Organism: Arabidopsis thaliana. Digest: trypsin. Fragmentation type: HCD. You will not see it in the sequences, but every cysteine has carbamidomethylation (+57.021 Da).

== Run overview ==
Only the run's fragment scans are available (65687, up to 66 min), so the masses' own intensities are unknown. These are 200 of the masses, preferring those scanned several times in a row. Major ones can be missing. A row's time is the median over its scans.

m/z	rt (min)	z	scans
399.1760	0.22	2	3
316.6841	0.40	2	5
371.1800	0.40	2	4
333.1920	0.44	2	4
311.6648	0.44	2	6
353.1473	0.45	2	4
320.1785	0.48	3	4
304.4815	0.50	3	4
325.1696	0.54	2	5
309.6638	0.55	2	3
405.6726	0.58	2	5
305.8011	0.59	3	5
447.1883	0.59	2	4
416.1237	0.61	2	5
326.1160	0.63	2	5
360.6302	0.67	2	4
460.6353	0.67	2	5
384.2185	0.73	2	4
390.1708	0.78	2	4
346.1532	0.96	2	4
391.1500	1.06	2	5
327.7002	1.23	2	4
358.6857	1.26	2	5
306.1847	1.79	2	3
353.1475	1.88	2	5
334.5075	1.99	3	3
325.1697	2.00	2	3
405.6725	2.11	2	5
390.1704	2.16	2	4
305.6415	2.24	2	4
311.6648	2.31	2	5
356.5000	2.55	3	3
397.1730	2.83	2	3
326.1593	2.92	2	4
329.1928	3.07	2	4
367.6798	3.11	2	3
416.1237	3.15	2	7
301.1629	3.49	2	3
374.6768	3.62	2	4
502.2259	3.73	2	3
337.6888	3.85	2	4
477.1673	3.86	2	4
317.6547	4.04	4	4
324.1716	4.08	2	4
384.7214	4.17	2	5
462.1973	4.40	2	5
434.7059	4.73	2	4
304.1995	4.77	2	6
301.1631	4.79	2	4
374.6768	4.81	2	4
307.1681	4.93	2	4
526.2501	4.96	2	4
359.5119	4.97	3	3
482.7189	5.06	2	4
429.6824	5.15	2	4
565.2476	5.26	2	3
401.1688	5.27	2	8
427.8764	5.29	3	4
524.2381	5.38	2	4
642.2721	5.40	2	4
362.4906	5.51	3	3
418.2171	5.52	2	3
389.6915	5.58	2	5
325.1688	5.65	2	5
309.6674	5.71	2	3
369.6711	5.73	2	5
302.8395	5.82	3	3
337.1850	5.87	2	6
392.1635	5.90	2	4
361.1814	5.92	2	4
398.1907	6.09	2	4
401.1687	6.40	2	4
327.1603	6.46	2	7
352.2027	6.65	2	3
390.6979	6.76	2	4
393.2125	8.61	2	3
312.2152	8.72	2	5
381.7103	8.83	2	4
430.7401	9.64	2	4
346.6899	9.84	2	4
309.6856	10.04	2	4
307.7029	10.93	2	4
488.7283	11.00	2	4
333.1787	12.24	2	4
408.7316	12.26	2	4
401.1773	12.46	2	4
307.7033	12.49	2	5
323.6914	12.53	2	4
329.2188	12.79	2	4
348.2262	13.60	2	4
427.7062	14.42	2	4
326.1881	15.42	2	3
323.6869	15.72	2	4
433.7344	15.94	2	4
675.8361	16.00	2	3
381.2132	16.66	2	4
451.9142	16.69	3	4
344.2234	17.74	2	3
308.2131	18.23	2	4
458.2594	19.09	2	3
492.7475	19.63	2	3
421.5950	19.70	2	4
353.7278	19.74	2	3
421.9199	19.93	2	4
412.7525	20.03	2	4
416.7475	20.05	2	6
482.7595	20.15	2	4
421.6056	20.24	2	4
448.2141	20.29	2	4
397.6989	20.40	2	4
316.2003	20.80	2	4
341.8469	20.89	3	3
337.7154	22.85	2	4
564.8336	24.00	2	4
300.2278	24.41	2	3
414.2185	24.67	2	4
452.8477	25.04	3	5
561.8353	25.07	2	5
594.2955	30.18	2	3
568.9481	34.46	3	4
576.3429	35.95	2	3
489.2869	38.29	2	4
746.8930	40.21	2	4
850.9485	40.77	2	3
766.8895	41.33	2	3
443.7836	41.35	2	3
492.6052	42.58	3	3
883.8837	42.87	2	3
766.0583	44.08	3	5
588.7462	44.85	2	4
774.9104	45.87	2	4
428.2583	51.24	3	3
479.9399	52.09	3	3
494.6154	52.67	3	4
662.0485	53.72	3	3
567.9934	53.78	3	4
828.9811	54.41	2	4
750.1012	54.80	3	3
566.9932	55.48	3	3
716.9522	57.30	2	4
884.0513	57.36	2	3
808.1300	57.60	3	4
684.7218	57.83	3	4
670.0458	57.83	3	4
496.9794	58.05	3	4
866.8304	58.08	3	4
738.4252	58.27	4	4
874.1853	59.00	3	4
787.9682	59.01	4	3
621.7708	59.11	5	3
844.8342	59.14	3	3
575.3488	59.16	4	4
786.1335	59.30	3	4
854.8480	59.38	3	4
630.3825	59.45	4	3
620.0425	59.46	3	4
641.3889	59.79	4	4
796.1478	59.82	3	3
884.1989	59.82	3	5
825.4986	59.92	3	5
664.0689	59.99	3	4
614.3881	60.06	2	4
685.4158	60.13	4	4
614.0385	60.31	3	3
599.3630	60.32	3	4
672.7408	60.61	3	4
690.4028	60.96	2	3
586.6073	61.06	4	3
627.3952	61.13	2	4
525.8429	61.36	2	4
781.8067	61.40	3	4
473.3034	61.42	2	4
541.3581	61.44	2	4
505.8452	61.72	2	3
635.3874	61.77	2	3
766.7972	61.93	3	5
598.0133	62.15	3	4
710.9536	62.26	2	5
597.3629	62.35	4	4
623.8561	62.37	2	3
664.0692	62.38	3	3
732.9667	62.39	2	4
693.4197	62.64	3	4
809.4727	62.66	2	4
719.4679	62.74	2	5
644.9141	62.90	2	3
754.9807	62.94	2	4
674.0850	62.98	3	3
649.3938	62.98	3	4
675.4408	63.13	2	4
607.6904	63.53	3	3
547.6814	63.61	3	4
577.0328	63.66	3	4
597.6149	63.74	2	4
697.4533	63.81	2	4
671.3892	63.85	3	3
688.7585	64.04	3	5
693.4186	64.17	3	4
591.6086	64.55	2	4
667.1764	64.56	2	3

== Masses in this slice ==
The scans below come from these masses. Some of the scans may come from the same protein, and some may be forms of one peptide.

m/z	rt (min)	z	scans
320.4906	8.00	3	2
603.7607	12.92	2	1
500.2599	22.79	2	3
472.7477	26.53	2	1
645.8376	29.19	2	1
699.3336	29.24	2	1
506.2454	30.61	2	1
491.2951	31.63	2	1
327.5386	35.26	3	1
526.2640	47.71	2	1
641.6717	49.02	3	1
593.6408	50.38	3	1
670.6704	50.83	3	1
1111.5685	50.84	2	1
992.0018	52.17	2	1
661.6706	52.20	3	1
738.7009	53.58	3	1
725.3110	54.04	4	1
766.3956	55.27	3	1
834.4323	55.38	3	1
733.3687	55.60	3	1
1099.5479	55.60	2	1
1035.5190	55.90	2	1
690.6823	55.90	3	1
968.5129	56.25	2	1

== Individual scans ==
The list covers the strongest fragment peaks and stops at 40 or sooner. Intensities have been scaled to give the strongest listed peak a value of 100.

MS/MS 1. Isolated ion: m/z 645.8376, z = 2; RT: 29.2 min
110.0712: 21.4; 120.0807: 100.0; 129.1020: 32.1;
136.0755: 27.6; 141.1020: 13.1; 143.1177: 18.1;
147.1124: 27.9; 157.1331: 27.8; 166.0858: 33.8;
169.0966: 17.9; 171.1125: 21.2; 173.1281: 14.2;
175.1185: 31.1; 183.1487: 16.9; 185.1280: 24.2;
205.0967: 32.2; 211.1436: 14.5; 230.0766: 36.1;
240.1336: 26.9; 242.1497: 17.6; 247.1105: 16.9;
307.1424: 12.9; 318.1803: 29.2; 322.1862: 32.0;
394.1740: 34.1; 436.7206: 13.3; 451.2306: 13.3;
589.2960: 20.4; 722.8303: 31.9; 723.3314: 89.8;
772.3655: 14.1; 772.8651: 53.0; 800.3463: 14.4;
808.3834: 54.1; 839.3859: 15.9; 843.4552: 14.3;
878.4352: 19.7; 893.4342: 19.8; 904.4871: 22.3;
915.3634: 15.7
Ions assigned: immonium F 120.0807; y1-H2O 129.1020; y1 147.1124; y12++ 589.2960; a2 183.1487; y8 839.3859; b2 211.1436
First choice: LPAGLGGTFSNEK
Match confidence: less likely
Close rivals: TPLAECPQVFK at M+1 - less likely
More than one peptide fits the precursor and some of the fragments.

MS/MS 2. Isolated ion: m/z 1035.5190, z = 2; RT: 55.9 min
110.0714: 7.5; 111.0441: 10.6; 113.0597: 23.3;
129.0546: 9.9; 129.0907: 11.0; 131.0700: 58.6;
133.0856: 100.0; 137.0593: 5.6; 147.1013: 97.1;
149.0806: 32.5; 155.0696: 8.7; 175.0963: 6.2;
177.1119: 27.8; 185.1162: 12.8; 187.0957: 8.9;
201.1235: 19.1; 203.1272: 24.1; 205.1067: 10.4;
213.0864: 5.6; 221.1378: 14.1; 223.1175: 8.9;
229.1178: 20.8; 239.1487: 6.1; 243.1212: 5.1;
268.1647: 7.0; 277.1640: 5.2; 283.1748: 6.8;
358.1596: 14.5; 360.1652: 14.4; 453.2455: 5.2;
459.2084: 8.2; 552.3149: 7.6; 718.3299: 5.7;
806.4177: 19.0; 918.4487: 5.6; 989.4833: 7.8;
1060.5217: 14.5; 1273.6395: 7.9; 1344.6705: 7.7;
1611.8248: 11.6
Ions assigned: b2 229.1178; a2 201.1235; y16++ 806.4177; b3 358.1596; y10 1060.5217; y3 360.1652; y16 1611.8248; b4 459.2084; y12 1273.6395; y9 989.4833; y13 1344.6705; int(PGLANV) 552.3149; immonium H 110.0714; int(PGL) 268.1647; y6 718.3299; y8 918.4487; int(PGLAN) 453.2455
First choice: DLETPGLANVAATVMNLHGF
Match confidence: about even
Close rivals: DIETPGLANVAATVMNLHGF - about even
These differ only by I and L, which have the same mass.

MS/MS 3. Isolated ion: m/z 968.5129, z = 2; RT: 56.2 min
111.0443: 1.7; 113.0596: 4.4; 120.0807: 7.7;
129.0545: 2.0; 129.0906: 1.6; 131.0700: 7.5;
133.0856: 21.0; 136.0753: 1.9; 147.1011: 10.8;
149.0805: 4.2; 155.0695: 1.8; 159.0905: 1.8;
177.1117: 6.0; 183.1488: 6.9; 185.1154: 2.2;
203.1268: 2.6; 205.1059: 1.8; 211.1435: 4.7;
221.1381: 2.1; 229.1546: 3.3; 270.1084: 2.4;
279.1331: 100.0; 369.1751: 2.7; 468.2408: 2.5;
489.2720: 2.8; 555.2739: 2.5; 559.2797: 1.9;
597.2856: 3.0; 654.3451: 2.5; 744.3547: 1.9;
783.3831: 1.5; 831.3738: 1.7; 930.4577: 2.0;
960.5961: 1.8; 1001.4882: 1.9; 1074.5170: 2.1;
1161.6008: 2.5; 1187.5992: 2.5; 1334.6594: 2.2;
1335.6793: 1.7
Ions assigned: y2 279.1331; immonium F 120.0807; int(LP-CO) 183.1488; int(LP) 211.1435; int(PGDVVE) 597.2856; y4 489.2720; int(PGDV) 369.1751; b6 555.2739; b7 654.3451; b12 1187.5992; int(PGD) 270.1084; b13 1334.6594; b11 1074.5170; b9 930.4577; immonium Y 136.0753; b8 783.3831
First choice: VSPGDVVEFSGIFLPIPY
Match confidence: almost certain

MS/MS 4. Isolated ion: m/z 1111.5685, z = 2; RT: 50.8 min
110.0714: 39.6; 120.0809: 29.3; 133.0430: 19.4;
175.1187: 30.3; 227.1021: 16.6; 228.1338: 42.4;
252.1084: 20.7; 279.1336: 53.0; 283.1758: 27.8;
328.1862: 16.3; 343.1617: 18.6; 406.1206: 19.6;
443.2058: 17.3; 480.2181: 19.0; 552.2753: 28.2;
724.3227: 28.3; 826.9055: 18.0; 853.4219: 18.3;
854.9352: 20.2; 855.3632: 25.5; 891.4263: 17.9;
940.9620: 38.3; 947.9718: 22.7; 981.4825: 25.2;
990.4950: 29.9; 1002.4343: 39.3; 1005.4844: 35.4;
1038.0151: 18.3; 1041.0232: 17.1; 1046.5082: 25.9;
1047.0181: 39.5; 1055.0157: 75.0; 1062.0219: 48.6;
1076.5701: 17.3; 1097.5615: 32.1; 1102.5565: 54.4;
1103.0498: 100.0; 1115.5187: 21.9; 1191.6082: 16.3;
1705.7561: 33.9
Ions assigned: no assignments
First choice: unassigned

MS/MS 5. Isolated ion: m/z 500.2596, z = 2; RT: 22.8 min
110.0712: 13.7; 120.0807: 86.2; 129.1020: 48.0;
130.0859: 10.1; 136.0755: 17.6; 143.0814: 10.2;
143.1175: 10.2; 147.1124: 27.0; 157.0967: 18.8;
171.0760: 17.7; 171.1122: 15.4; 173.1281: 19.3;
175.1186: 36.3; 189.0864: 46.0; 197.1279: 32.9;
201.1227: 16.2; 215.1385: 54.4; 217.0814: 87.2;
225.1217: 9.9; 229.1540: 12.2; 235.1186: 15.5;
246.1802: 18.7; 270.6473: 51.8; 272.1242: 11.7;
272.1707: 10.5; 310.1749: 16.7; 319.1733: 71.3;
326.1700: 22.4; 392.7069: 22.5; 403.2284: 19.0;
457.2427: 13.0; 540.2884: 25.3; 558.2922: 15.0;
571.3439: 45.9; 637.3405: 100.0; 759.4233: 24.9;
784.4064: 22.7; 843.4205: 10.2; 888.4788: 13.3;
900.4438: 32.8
Ions assigned: immonium F 120.0807; y4-H2O++ 270.6473; a2 129.1020; y8 900.4438; y1 147.1124; b2 157.0967; immonium Y 136.0755; y2 310.1749; y4 558.2922; y3 457.2427; b3 272.1242; y7 843.4205; y1-NH3 130.0859
First choice: VGDAVTFYK
Match confidence: almost certain

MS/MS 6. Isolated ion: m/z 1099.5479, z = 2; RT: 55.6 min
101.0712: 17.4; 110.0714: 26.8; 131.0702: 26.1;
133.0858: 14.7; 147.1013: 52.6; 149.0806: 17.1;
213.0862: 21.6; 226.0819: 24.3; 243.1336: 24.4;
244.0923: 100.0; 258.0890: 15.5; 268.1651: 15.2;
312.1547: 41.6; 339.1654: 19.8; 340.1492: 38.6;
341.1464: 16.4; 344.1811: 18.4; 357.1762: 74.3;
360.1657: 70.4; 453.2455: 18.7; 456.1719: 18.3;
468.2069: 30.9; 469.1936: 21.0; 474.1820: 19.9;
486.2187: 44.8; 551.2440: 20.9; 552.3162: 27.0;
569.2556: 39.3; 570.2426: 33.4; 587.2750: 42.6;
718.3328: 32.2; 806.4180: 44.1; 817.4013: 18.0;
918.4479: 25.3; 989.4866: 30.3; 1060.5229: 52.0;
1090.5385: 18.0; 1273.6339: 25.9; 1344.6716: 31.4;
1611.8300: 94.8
Ions assigned: b2 244.0923; b3 357.1762; y3 360.1657; y10 1060.5229; b4 486.2187; y16++ 806.4180; b5-H2O 569.2556; b3-NH3 340.1492; b5-NH3 570.2426; y6 718.3328; y13 1344.6716; b4-H2O 468.2069; y9 989.4866; int(PGLANV) 552.3162; immonium H 110.0714; y12 1273.6339; y8 918.4479; int(IE) 243.1336; b2-H2O 226.0819; b4-NH3 469.1936; b3-H2O 339.1654; int(PGLAN) 453.2455; int(IET) 344.1811; y7 817.4013; precursor-H2O++ 1090.5385; a1 101.0712; int(PGL) 268.1651
First choice: QDIETPGLANVAATVMNLHGF
Match confidence: almost certain

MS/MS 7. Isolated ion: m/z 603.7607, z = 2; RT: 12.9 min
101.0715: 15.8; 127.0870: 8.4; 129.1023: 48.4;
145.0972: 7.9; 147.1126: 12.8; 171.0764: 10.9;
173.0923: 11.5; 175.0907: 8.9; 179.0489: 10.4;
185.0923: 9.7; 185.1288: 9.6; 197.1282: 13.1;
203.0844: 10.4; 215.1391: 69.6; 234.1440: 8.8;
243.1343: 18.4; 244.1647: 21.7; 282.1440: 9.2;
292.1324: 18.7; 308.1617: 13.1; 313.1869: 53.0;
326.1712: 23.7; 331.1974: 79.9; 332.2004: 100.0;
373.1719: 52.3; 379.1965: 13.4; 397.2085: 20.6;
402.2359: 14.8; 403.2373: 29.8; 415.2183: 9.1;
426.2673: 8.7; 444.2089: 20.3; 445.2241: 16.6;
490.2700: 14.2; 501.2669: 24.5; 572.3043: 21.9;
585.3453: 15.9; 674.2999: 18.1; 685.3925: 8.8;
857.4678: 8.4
Ions assigned: y1-H2O 129.1023; y6 674.2999; y1 147.1126; b2 203.0844; a2 175.0907
First choice: AMACVPEDDAK
Match confidence: highly likely

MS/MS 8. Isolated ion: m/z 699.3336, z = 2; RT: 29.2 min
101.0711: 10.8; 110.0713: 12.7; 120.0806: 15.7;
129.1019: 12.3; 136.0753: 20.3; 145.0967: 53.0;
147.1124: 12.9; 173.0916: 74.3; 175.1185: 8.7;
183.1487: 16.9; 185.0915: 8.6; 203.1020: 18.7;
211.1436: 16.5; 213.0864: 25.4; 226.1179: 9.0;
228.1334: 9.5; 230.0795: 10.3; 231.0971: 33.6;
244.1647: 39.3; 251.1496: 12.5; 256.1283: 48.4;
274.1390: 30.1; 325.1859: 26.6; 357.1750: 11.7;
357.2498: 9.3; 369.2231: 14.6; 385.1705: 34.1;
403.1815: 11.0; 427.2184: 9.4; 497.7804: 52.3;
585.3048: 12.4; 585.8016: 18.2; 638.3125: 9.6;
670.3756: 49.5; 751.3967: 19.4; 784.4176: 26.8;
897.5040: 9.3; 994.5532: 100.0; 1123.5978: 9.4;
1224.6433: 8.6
Ions assigned: immonium Y 136.0753; immonium Q 101.0711; y1 175.1185
First choice: YM[+15.9949]EILQEVSNR
Match confidence: about even
Further peaks fit a co-eluting peptide: TATEPLNPSELPK (2+), giving y1 147.1124; b2 173.0916; y2 244.1647; b3 274.1390; y3 357.2498; b4 403.1815; y6 670.3756; y7 784.4176; y8 897.5040; y9 994.5532; y10 1123.5978; y11 1224.6433

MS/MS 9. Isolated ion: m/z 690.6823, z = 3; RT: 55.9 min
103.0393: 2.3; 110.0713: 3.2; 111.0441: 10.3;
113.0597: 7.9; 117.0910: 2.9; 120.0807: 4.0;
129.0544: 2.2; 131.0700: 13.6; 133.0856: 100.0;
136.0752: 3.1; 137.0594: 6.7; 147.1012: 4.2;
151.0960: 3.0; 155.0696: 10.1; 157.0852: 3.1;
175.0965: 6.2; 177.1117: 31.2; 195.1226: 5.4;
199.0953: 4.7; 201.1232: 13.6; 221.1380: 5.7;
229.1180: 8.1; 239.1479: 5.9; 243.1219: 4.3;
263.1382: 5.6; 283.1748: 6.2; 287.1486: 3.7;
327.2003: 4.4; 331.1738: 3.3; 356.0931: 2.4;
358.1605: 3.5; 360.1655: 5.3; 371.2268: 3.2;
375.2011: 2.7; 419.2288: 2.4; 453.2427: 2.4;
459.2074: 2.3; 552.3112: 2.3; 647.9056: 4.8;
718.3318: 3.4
Ions assigned: a2 201.1232; b2 229.1180; y3 360.1655; immonium F 120.0807; b3 358.1605; y6 718.3318; immonium H 110.0713; b4 459.2074
First choice: DLETPGLANVAATVMNLHGF
Match confidence: less likely
Close rivals: DIETPGLANVAATVMNLHGF - less likely
These differ only by I and L, which have the same mass.

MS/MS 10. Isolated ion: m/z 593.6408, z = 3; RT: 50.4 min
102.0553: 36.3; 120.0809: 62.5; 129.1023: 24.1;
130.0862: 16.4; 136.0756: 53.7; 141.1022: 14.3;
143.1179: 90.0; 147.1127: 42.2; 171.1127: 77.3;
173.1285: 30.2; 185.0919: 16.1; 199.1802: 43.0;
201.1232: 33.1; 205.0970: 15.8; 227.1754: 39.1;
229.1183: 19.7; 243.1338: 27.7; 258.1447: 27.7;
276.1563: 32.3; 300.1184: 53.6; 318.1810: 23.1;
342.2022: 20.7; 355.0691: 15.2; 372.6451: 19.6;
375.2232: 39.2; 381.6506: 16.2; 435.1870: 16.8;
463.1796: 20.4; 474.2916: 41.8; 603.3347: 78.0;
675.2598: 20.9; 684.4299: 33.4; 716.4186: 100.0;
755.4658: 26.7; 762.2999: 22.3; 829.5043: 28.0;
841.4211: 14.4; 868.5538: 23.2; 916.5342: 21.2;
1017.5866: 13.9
Ions assigned: y6 716.4186; a2 143.1179; y5 603.3347; b2 171.1127; immonium Y 136.0756; int(PSD) 300.1184; int(LI-CO) 199.1802; y1 147.1127; y4 474.2916; y3 375.2232; int(LI) 227.1754; immonium E 102.0553; int(SL) 201.1232; y2 276.1563; int(SL-CO) 173.1285; y7 829.5043; int(IE) 243.1338; y2-H2O 258.1447; y1-H2O 129.1023; y8 916.5342; int(IEV) 342.2022; int(PSDY) 463.1796; int(EV) 229.1183; y1-NH3 130.0862; int(PS) 185.0919; y9 1017.5866
First choice: VAPSDYETSLIEVVEK
Match confidence: almost certain

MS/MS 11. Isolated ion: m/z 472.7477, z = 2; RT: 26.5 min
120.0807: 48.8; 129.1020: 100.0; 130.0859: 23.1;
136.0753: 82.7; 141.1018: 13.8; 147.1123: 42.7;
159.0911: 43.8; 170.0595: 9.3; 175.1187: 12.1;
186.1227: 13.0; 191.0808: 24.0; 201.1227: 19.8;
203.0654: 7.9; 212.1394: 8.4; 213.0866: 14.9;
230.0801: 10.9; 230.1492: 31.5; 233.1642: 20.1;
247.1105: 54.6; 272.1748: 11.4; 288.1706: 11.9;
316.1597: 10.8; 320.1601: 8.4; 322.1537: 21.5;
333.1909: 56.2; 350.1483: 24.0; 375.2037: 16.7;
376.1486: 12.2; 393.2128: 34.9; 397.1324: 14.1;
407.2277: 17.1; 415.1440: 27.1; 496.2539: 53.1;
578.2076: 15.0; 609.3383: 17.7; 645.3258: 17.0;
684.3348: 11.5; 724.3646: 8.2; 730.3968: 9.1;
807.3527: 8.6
Ions assigned: no assignments
First choice: unknown

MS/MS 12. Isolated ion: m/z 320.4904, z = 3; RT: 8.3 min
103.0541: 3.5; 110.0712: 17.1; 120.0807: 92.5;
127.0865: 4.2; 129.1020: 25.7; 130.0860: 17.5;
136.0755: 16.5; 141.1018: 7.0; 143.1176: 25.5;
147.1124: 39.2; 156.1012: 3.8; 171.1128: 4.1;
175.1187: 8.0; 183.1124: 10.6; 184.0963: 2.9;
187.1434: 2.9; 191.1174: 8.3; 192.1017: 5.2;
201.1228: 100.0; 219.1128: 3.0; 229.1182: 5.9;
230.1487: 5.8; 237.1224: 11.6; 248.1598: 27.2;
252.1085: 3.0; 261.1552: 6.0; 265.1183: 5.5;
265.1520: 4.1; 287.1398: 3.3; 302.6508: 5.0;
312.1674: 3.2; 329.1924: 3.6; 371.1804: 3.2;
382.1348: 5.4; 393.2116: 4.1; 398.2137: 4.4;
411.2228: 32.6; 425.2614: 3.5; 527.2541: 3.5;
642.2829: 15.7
Ions assigned: immonium F 120.0807; y1 147.1124; y1-H2O 129.1020; y1-NH3 130.0860; immonium H 110.0712; y5 642.2829; a2 191.1174; y2 261.1552; int(DEH) 382.1348; y3 398.2137; y4 527.2541; y6++ 371.1804; b2 219.1128
First choice: FAVDEHNK
Match confidence: almost certain

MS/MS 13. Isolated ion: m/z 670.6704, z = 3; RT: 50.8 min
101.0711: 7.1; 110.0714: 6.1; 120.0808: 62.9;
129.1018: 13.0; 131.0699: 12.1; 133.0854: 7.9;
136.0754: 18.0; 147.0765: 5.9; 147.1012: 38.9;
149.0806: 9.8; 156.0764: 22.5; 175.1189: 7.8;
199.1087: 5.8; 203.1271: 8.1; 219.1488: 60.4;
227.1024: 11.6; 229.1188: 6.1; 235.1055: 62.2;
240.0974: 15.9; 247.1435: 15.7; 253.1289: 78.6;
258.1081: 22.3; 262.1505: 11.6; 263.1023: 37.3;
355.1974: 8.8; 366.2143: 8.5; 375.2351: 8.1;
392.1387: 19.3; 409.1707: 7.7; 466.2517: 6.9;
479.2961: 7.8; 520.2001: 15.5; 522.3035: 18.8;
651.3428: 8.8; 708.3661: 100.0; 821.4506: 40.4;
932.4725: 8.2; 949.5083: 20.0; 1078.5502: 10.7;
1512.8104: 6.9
Ions assigned: no assignments
First choice: unassigned

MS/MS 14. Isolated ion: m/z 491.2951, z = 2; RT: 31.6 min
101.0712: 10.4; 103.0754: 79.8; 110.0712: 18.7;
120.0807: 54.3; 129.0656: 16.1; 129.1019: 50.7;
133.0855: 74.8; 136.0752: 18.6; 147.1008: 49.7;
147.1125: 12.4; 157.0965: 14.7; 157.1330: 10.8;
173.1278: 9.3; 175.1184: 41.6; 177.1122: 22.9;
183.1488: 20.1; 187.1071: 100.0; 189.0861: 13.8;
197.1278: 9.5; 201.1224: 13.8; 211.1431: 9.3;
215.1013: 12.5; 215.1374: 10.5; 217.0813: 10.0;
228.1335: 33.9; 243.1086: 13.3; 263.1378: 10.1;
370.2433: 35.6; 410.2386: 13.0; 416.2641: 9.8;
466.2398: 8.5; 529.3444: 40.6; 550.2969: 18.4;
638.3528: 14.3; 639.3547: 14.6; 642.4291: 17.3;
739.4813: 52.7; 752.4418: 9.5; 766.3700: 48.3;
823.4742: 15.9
Ions assigned: y6 739.4813; y1 175.1184; y4 529.3444; y6++ 370.2433; y5 642.4291; b2 129.0656; b3 243.1086; a2 101.0712; y3 416.2641
First choice: AGNPILQLR
Match confidence: almost certain

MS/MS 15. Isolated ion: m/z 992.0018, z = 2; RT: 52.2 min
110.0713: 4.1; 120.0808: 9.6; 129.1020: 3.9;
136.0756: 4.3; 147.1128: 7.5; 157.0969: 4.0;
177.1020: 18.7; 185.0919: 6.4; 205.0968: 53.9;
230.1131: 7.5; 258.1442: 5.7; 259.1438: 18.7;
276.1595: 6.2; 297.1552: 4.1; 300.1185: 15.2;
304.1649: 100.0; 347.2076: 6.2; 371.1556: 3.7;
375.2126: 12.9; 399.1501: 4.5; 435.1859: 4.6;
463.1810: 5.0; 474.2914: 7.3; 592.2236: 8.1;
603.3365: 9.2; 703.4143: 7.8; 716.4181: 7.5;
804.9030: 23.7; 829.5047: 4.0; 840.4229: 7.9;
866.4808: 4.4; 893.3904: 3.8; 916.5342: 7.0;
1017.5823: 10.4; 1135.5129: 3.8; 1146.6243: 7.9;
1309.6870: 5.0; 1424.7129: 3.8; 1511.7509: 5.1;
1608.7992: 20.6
Relative to scan 10, the neutral mass is about 204.09 Da heavier. Shared peaks include scan 10's y1, y4, y5, y6, y7, y8 and y9.
Ions assigned: b3 304.1649; b2 205.0968; y14++ 804.9030; a2 177.1020; int(PSD) 300.1185; y9 1017.5823; immonium F 120.0808; y5 603.3365; int(PSDYE) 592.2236; y15++ 840.4229; y10 1146.6243; y1 147.1128; y6 716.4181; y4 474.2914; y8 916.5342; int(PS) 185.0919; y2-H2O 258.1442; y13 1511.7509; y11 1309.6870; int(PSDY) 463.1810; immonium Y 136.0756; y7 829.5047; int(PS-CO) 157.0969; y1-H2O 129.1020; y12 1424.7129; int(APSD) 371.1556
First choice: GFVAPSDYETSLIEVVEK
Match confidence: almost certain

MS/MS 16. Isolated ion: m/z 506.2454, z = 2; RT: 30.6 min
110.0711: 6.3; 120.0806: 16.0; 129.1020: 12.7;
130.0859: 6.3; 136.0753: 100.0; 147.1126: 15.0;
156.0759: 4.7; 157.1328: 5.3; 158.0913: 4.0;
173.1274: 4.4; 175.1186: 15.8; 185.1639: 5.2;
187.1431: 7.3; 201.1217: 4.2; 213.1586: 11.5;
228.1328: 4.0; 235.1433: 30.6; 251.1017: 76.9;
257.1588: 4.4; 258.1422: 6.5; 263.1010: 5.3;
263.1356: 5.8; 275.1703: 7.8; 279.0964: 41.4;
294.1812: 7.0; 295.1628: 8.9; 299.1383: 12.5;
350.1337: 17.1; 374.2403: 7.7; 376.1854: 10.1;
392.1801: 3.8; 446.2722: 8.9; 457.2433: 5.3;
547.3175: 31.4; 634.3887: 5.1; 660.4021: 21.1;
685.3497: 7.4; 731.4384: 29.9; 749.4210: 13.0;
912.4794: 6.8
Ions assigned: immonium Y 136.0753; immonium F 120.0806; y1 147.1126; y1-H2O 129.1020; a2 299.1383; y5 685.3497; y2 294.1812; y1-NH3 130.0859; y3 457.2433; int(YEV) 392.1801
First choice: YYEVYFK
Match confidence: highly likely

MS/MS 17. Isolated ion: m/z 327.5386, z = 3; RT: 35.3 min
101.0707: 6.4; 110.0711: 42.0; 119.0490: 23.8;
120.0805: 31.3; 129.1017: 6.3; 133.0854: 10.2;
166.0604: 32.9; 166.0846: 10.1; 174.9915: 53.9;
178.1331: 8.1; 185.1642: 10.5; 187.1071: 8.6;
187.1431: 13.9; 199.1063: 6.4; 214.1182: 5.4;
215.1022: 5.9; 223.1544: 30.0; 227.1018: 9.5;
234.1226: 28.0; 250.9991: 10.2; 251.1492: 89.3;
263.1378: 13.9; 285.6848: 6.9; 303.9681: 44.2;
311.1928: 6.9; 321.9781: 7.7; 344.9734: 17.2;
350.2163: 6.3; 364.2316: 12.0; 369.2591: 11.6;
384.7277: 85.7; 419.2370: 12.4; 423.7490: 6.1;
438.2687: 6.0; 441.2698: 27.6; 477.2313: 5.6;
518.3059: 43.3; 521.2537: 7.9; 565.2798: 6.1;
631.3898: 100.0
Ions assigned: y5 631.3898; int(LH) 251.1492; y6++ 384.7277; y4 518.3059; immonium H 110.0711; immonium F 120.0805; int(LH-CO) 223.1544; y7++ 441.2698; y2 263.1378; y3 419.2370; int(LHL) 364.2316; int(LVR) 369.2591; a2 185.1642; y1 166.0846; b3 350.2163
First choice: VLHLVRPF
Match confidence: more likely than not
Close rivals: VIHLVRPF - less likely
These differ only by I and L, which have the same mass.

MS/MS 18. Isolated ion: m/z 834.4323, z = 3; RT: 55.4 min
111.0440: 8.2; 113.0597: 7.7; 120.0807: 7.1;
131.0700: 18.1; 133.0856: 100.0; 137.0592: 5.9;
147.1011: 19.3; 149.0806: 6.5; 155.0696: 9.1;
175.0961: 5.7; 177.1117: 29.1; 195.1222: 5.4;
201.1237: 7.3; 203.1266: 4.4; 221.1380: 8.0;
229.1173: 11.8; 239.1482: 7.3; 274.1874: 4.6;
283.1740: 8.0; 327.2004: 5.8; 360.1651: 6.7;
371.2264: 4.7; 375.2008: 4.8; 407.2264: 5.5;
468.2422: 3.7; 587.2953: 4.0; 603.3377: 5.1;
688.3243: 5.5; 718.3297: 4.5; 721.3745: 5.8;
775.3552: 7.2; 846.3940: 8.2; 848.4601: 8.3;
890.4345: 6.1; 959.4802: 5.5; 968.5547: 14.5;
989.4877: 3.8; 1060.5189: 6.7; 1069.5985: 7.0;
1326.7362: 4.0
Against scan 6, the neutral mass is about 303.19 Da heavier. Recurring here: that scan's y3, y6, y9 and y10.
Ions assigned: immonium F 120.0807; y3 360.1651; y10 1060.5189; b7 890.4345; b13++ 721.3745; y6 718.3297; y5 587.2953; y9 989.4877
First choice: FRQDIETPGLANVAATVMNLHGF
Match confidence: highly likely

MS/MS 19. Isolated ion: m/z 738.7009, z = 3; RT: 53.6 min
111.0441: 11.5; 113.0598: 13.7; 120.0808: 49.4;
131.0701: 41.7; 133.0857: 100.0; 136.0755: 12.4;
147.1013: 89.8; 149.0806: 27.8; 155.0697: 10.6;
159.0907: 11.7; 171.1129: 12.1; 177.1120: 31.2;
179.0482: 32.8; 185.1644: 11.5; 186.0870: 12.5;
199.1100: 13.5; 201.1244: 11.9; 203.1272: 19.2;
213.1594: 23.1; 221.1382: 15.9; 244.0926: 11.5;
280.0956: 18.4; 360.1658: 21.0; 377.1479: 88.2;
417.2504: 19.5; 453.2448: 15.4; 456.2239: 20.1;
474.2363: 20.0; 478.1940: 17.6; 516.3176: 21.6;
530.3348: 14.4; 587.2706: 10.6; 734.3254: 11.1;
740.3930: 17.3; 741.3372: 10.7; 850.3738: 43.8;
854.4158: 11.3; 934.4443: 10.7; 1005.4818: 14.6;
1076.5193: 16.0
Compared with scan 6, this peptide measures about 16.00 Da heavier. Shared peaks include that scan's b2 and y3. Shifted by that mass: scan 6's y6 to 734.3254, y8 to 934.4443, y9 to 1005.4818, y10 to 1076.5193.
Ions assigned: immonium F 120.0808; y3 360.1658; y10 1076.5193; y9 1005.4818; b2 244.0926; y6 734.3254; y8 934.4443; b7 741.3372; b5 587.2706
First choice: QDIETPGLANVAATVM[+15.9949]NLHGF
Match confidence: highly likely

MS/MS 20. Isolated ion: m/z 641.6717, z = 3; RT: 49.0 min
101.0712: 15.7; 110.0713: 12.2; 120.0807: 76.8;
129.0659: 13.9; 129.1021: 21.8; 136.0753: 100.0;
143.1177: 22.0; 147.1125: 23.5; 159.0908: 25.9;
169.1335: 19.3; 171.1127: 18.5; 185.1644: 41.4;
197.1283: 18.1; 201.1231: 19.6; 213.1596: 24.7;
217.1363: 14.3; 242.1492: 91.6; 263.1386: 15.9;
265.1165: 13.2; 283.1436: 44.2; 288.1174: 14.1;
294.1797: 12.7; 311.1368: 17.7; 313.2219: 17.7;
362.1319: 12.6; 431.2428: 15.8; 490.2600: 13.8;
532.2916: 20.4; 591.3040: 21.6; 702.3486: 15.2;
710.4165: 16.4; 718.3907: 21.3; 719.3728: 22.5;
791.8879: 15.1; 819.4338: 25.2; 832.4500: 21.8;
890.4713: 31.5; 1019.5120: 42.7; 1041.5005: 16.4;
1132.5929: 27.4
Ions assigned: immonium Y 136.0753; b3 242.1492; immonium F 120.0807; y9 1019.5120; int(LV-CO) 185.1644; y8 890.4713; y10 1132.5929; y7 819.4338; int(LV) 213.1596; y1 147.1125; int(GL-CO) 143.1177; y1-H2O 129.1021; y6 718.3907; y4 532.2916; int(VT) 201.1231; int(GL) 171.1127; y3 431.2428; a2 101.0712; y14++ 791.8879; int(ADT) 288.1174; b2 129.0659; int(TY) 265.1165; y2 294.1797; immonium H 110.0713
First choice: AGLVADTYLEATSVTHFK
Match confidence: highly likely

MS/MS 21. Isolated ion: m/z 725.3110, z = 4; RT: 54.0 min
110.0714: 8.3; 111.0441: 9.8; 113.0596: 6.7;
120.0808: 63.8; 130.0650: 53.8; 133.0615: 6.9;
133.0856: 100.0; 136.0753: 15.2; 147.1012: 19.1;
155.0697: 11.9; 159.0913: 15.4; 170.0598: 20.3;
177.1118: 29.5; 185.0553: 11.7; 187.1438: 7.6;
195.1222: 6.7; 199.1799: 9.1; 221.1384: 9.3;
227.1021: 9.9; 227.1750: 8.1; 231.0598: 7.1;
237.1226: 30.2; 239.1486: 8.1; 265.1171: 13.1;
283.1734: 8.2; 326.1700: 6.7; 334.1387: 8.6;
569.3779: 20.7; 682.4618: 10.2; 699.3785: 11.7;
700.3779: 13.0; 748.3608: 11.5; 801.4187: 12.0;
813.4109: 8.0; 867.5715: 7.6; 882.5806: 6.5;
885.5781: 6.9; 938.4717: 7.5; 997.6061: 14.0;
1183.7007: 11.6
Ions assigned: no assignments
First choice: not identified

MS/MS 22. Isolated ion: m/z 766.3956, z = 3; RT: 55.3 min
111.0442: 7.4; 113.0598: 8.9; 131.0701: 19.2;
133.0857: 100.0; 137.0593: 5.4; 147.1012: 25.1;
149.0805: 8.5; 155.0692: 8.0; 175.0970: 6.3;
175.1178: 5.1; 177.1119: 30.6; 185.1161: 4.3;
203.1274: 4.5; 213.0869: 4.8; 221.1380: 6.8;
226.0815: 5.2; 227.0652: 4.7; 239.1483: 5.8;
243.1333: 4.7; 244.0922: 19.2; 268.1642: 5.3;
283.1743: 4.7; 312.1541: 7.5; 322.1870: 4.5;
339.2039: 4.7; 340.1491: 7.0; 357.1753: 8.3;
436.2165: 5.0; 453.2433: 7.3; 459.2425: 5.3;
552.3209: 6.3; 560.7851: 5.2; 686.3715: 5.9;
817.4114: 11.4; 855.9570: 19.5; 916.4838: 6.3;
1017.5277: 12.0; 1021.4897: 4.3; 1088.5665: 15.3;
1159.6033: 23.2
Relative to scan 6, the neutral mass is about 99.08 Da heavier. The peaks in common include that scan's b2 and b3. Shifted by that mass: scan 6's y3 to 459.2425 (y4 here), y6 to 817.4114 (y7 here), y7 to 916.4838 (y8 here), y8 to 1017.5277 (y9 here), y9 to 1088.5665 (y10 here).
Ions assigned: y11 1159.6033; y17++ 855.9570; b2 244.0922; y10 1088.5665; y9 1017.5277; y7 817.4114; b3 357.1753; b3-NH3 340.1491; int(PGLANV) 552.3209; y8 916.4838; y6 686.3715; y4 459.2425; b2-H2O 226.0815; int(PGLA) 339.2039; b2-NH3 227.0652; b10-H2O 1021.4897
First choice: QDIETPGLANVAATVMNLHGFV
Match confidence: highly likely

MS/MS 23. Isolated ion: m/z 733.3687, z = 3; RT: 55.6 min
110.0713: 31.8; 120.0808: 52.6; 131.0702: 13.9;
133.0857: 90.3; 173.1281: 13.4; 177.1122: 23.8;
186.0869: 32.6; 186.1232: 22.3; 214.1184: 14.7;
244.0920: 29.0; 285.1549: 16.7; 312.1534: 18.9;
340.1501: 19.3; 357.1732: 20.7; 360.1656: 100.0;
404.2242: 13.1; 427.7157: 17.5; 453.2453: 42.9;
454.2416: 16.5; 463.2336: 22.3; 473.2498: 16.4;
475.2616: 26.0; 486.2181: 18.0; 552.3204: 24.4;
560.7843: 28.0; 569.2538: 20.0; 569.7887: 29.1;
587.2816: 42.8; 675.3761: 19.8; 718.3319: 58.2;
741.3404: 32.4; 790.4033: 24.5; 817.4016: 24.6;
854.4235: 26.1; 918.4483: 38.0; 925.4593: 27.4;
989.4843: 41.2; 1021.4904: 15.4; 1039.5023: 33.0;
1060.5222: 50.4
Same neutral mass as scan 6, in a different charge state and at about the same time. Recurring here: scan 6's b3, b4, y3, y6, y7, y8, y9 and y10.
Ions assigned: y3 360.1656; y6 718.3319; immonium F 120.0808; y10 1060.5222; int(PGLAN) 453.2453; y9 989.4843; y8 918.4483; b10 1039.5023; int(AN) 186.0869; b7 741.3404; immonium H 110.0713; b2 244.0920; b9 925.4593; b8 854.4235; y7 817.4016; int(NV-CO) 186.1232; b3 357.1732; b5-H2O 569.2538; b3-NH3 340.1501; b4 486.2181; int(ANV) 285.1549; y4 473.2498; b10-H2O 1021.4904; int(NV) 214.1184
First choice: QDIETPGLANVAATVMNLHGF
Match confidence: almost certain

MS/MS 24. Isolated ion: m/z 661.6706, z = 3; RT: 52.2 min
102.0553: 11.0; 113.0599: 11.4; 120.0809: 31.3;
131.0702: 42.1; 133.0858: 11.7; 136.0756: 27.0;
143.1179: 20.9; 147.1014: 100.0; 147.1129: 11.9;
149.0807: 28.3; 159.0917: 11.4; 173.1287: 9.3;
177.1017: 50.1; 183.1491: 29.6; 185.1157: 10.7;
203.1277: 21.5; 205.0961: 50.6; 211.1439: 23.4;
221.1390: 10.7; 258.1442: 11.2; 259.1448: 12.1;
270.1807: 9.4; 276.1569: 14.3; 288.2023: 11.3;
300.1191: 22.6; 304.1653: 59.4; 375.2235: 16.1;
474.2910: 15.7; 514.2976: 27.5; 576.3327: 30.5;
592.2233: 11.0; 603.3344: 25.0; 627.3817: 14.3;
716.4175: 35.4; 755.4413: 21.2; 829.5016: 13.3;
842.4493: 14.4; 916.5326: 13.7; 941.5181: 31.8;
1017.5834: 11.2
Same neutral mass as scan 15, at another charge and at about the same time. The peaks in common include that scan's b3, y1, y4, y5, y6, y7, y8 and y9.
Ions assigned: b3 304.1653; b2 205.0961; a2 177.1017; y6 716.4175; immonium F 120.0809; immonium Y 136.0756; y5 603.3344; int(PSD) 300.1191; y3 375.2235; y4 474.2910; y2 276.1569; y8 916.5326; y7 829.5016; y1 147.1129; y2-H2O 258.1442; y9 1017.5834; int(PSDYE) 592.2233; immonium E 102.0553
First choice: GFVAPSDYETSLIEVVEK
Match confidence: almost certain

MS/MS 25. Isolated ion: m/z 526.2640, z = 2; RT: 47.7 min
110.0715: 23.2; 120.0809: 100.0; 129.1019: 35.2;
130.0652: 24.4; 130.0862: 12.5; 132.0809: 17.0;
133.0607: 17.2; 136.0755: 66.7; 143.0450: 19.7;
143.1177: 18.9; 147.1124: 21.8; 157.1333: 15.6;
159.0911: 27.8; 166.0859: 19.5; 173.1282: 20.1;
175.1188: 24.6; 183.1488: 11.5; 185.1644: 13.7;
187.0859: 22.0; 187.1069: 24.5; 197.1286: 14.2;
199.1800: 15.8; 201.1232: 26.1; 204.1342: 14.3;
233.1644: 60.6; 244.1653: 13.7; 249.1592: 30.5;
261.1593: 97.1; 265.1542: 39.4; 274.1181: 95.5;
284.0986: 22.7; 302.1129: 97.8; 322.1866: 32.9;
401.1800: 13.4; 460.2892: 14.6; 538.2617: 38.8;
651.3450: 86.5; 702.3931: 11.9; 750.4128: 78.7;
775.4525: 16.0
Ions assigned: immonium F 120.0809; b2 302.1129; a2 274.1181; y5 651.3450; y6 750.4128; y4 538.2617; y2 322.1866; immonium W 159.0911; int(LS) 201.1232; y1 175.1188; b2-H2O 284.0986; int(LS-CO) 173.1282; b3 401.1800
First choice: DWVLSEFR
Match confidence: almost certain

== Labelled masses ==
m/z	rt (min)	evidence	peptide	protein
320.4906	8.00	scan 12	FAVDEHNK	CYS6 (or a close relative)
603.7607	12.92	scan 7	AMACVPEDDAK	SPMS
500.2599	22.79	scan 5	VGDAVTFYK	At5g48480
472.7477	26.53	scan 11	unlabelled	-
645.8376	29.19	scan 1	LPAGLGGTFSNEK (only a guess)	-
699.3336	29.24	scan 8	YM[+15.9949]EILQEVSNR (only a guess)	MCM7, if the peptide is right
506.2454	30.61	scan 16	YYEVYFK	MCM7
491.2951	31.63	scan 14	AGNPILQLR	MCM7
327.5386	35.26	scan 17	VLHLVRPF (I or L uncertain)	Translocon Sec61/SecY plug domain-containing protein (A0A654EF34)
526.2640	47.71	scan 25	DWVLSEFR	RH20
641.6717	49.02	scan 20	AGLVADTYLEATSVTHFK	MCM7
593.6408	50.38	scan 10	VAPSDYETSLIEVVEK	PGM2
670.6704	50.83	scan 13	unlabelled	-
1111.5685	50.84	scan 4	unlabelled	-
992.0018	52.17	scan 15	GFVAPSDYETSLIEVVEK	PGM2
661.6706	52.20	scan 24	GFVAPSDYETSLIEVVEK	PGM2
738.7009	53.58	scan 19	QDIETPGLANVAATVM[+15.9949]NLHGF	PGM2
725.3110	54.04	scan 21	unlabelled	-
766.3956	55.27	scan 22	QDIETPGLANVAATVMNLHGFV	PGM2
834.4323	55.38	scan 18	FRQDIETPGLANVAATVMNLHGF	PGM2
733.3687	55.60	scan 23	QDIETPGLANVAATVMNLHGF	PGM2
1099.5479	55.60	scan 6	QDIETPGLANVAATVMNLHGF	PGM2
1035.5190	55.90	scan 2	DLETPGLANVAATVMNLHGF (I or L uncertain)	PGM2 (or a close relative)
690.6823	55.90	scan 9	DLETPGLANVAATVMNLHGF (only a guess)	PGM2 (or a close relative), if the peptide is right
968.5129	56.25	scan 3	VSPGDVVEFSGIFLPIPY	MCM7

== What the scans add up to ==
- Scans 2, 6, 10, 15, 18, 19, 22, 23 and 24: 6 peptides of Probable 2,3-bisphosphoglycerate-independent phosphoglycerate mutase 2 (PGM2, Q9M9K1). These scans cover residues 522-560 of its 560 residues. 1 of the peptides could also come from a close relative. Scan 9 may belong here too.
- Scans 3, 14, 16 and 20: 4 peptides of DNA replication licensing factor MCM7 (MCM7, P43299). These scans cover residues 127-133, 211-219, 259-276 and 284-301 of its 716 residues. Scan 8 may belong here too.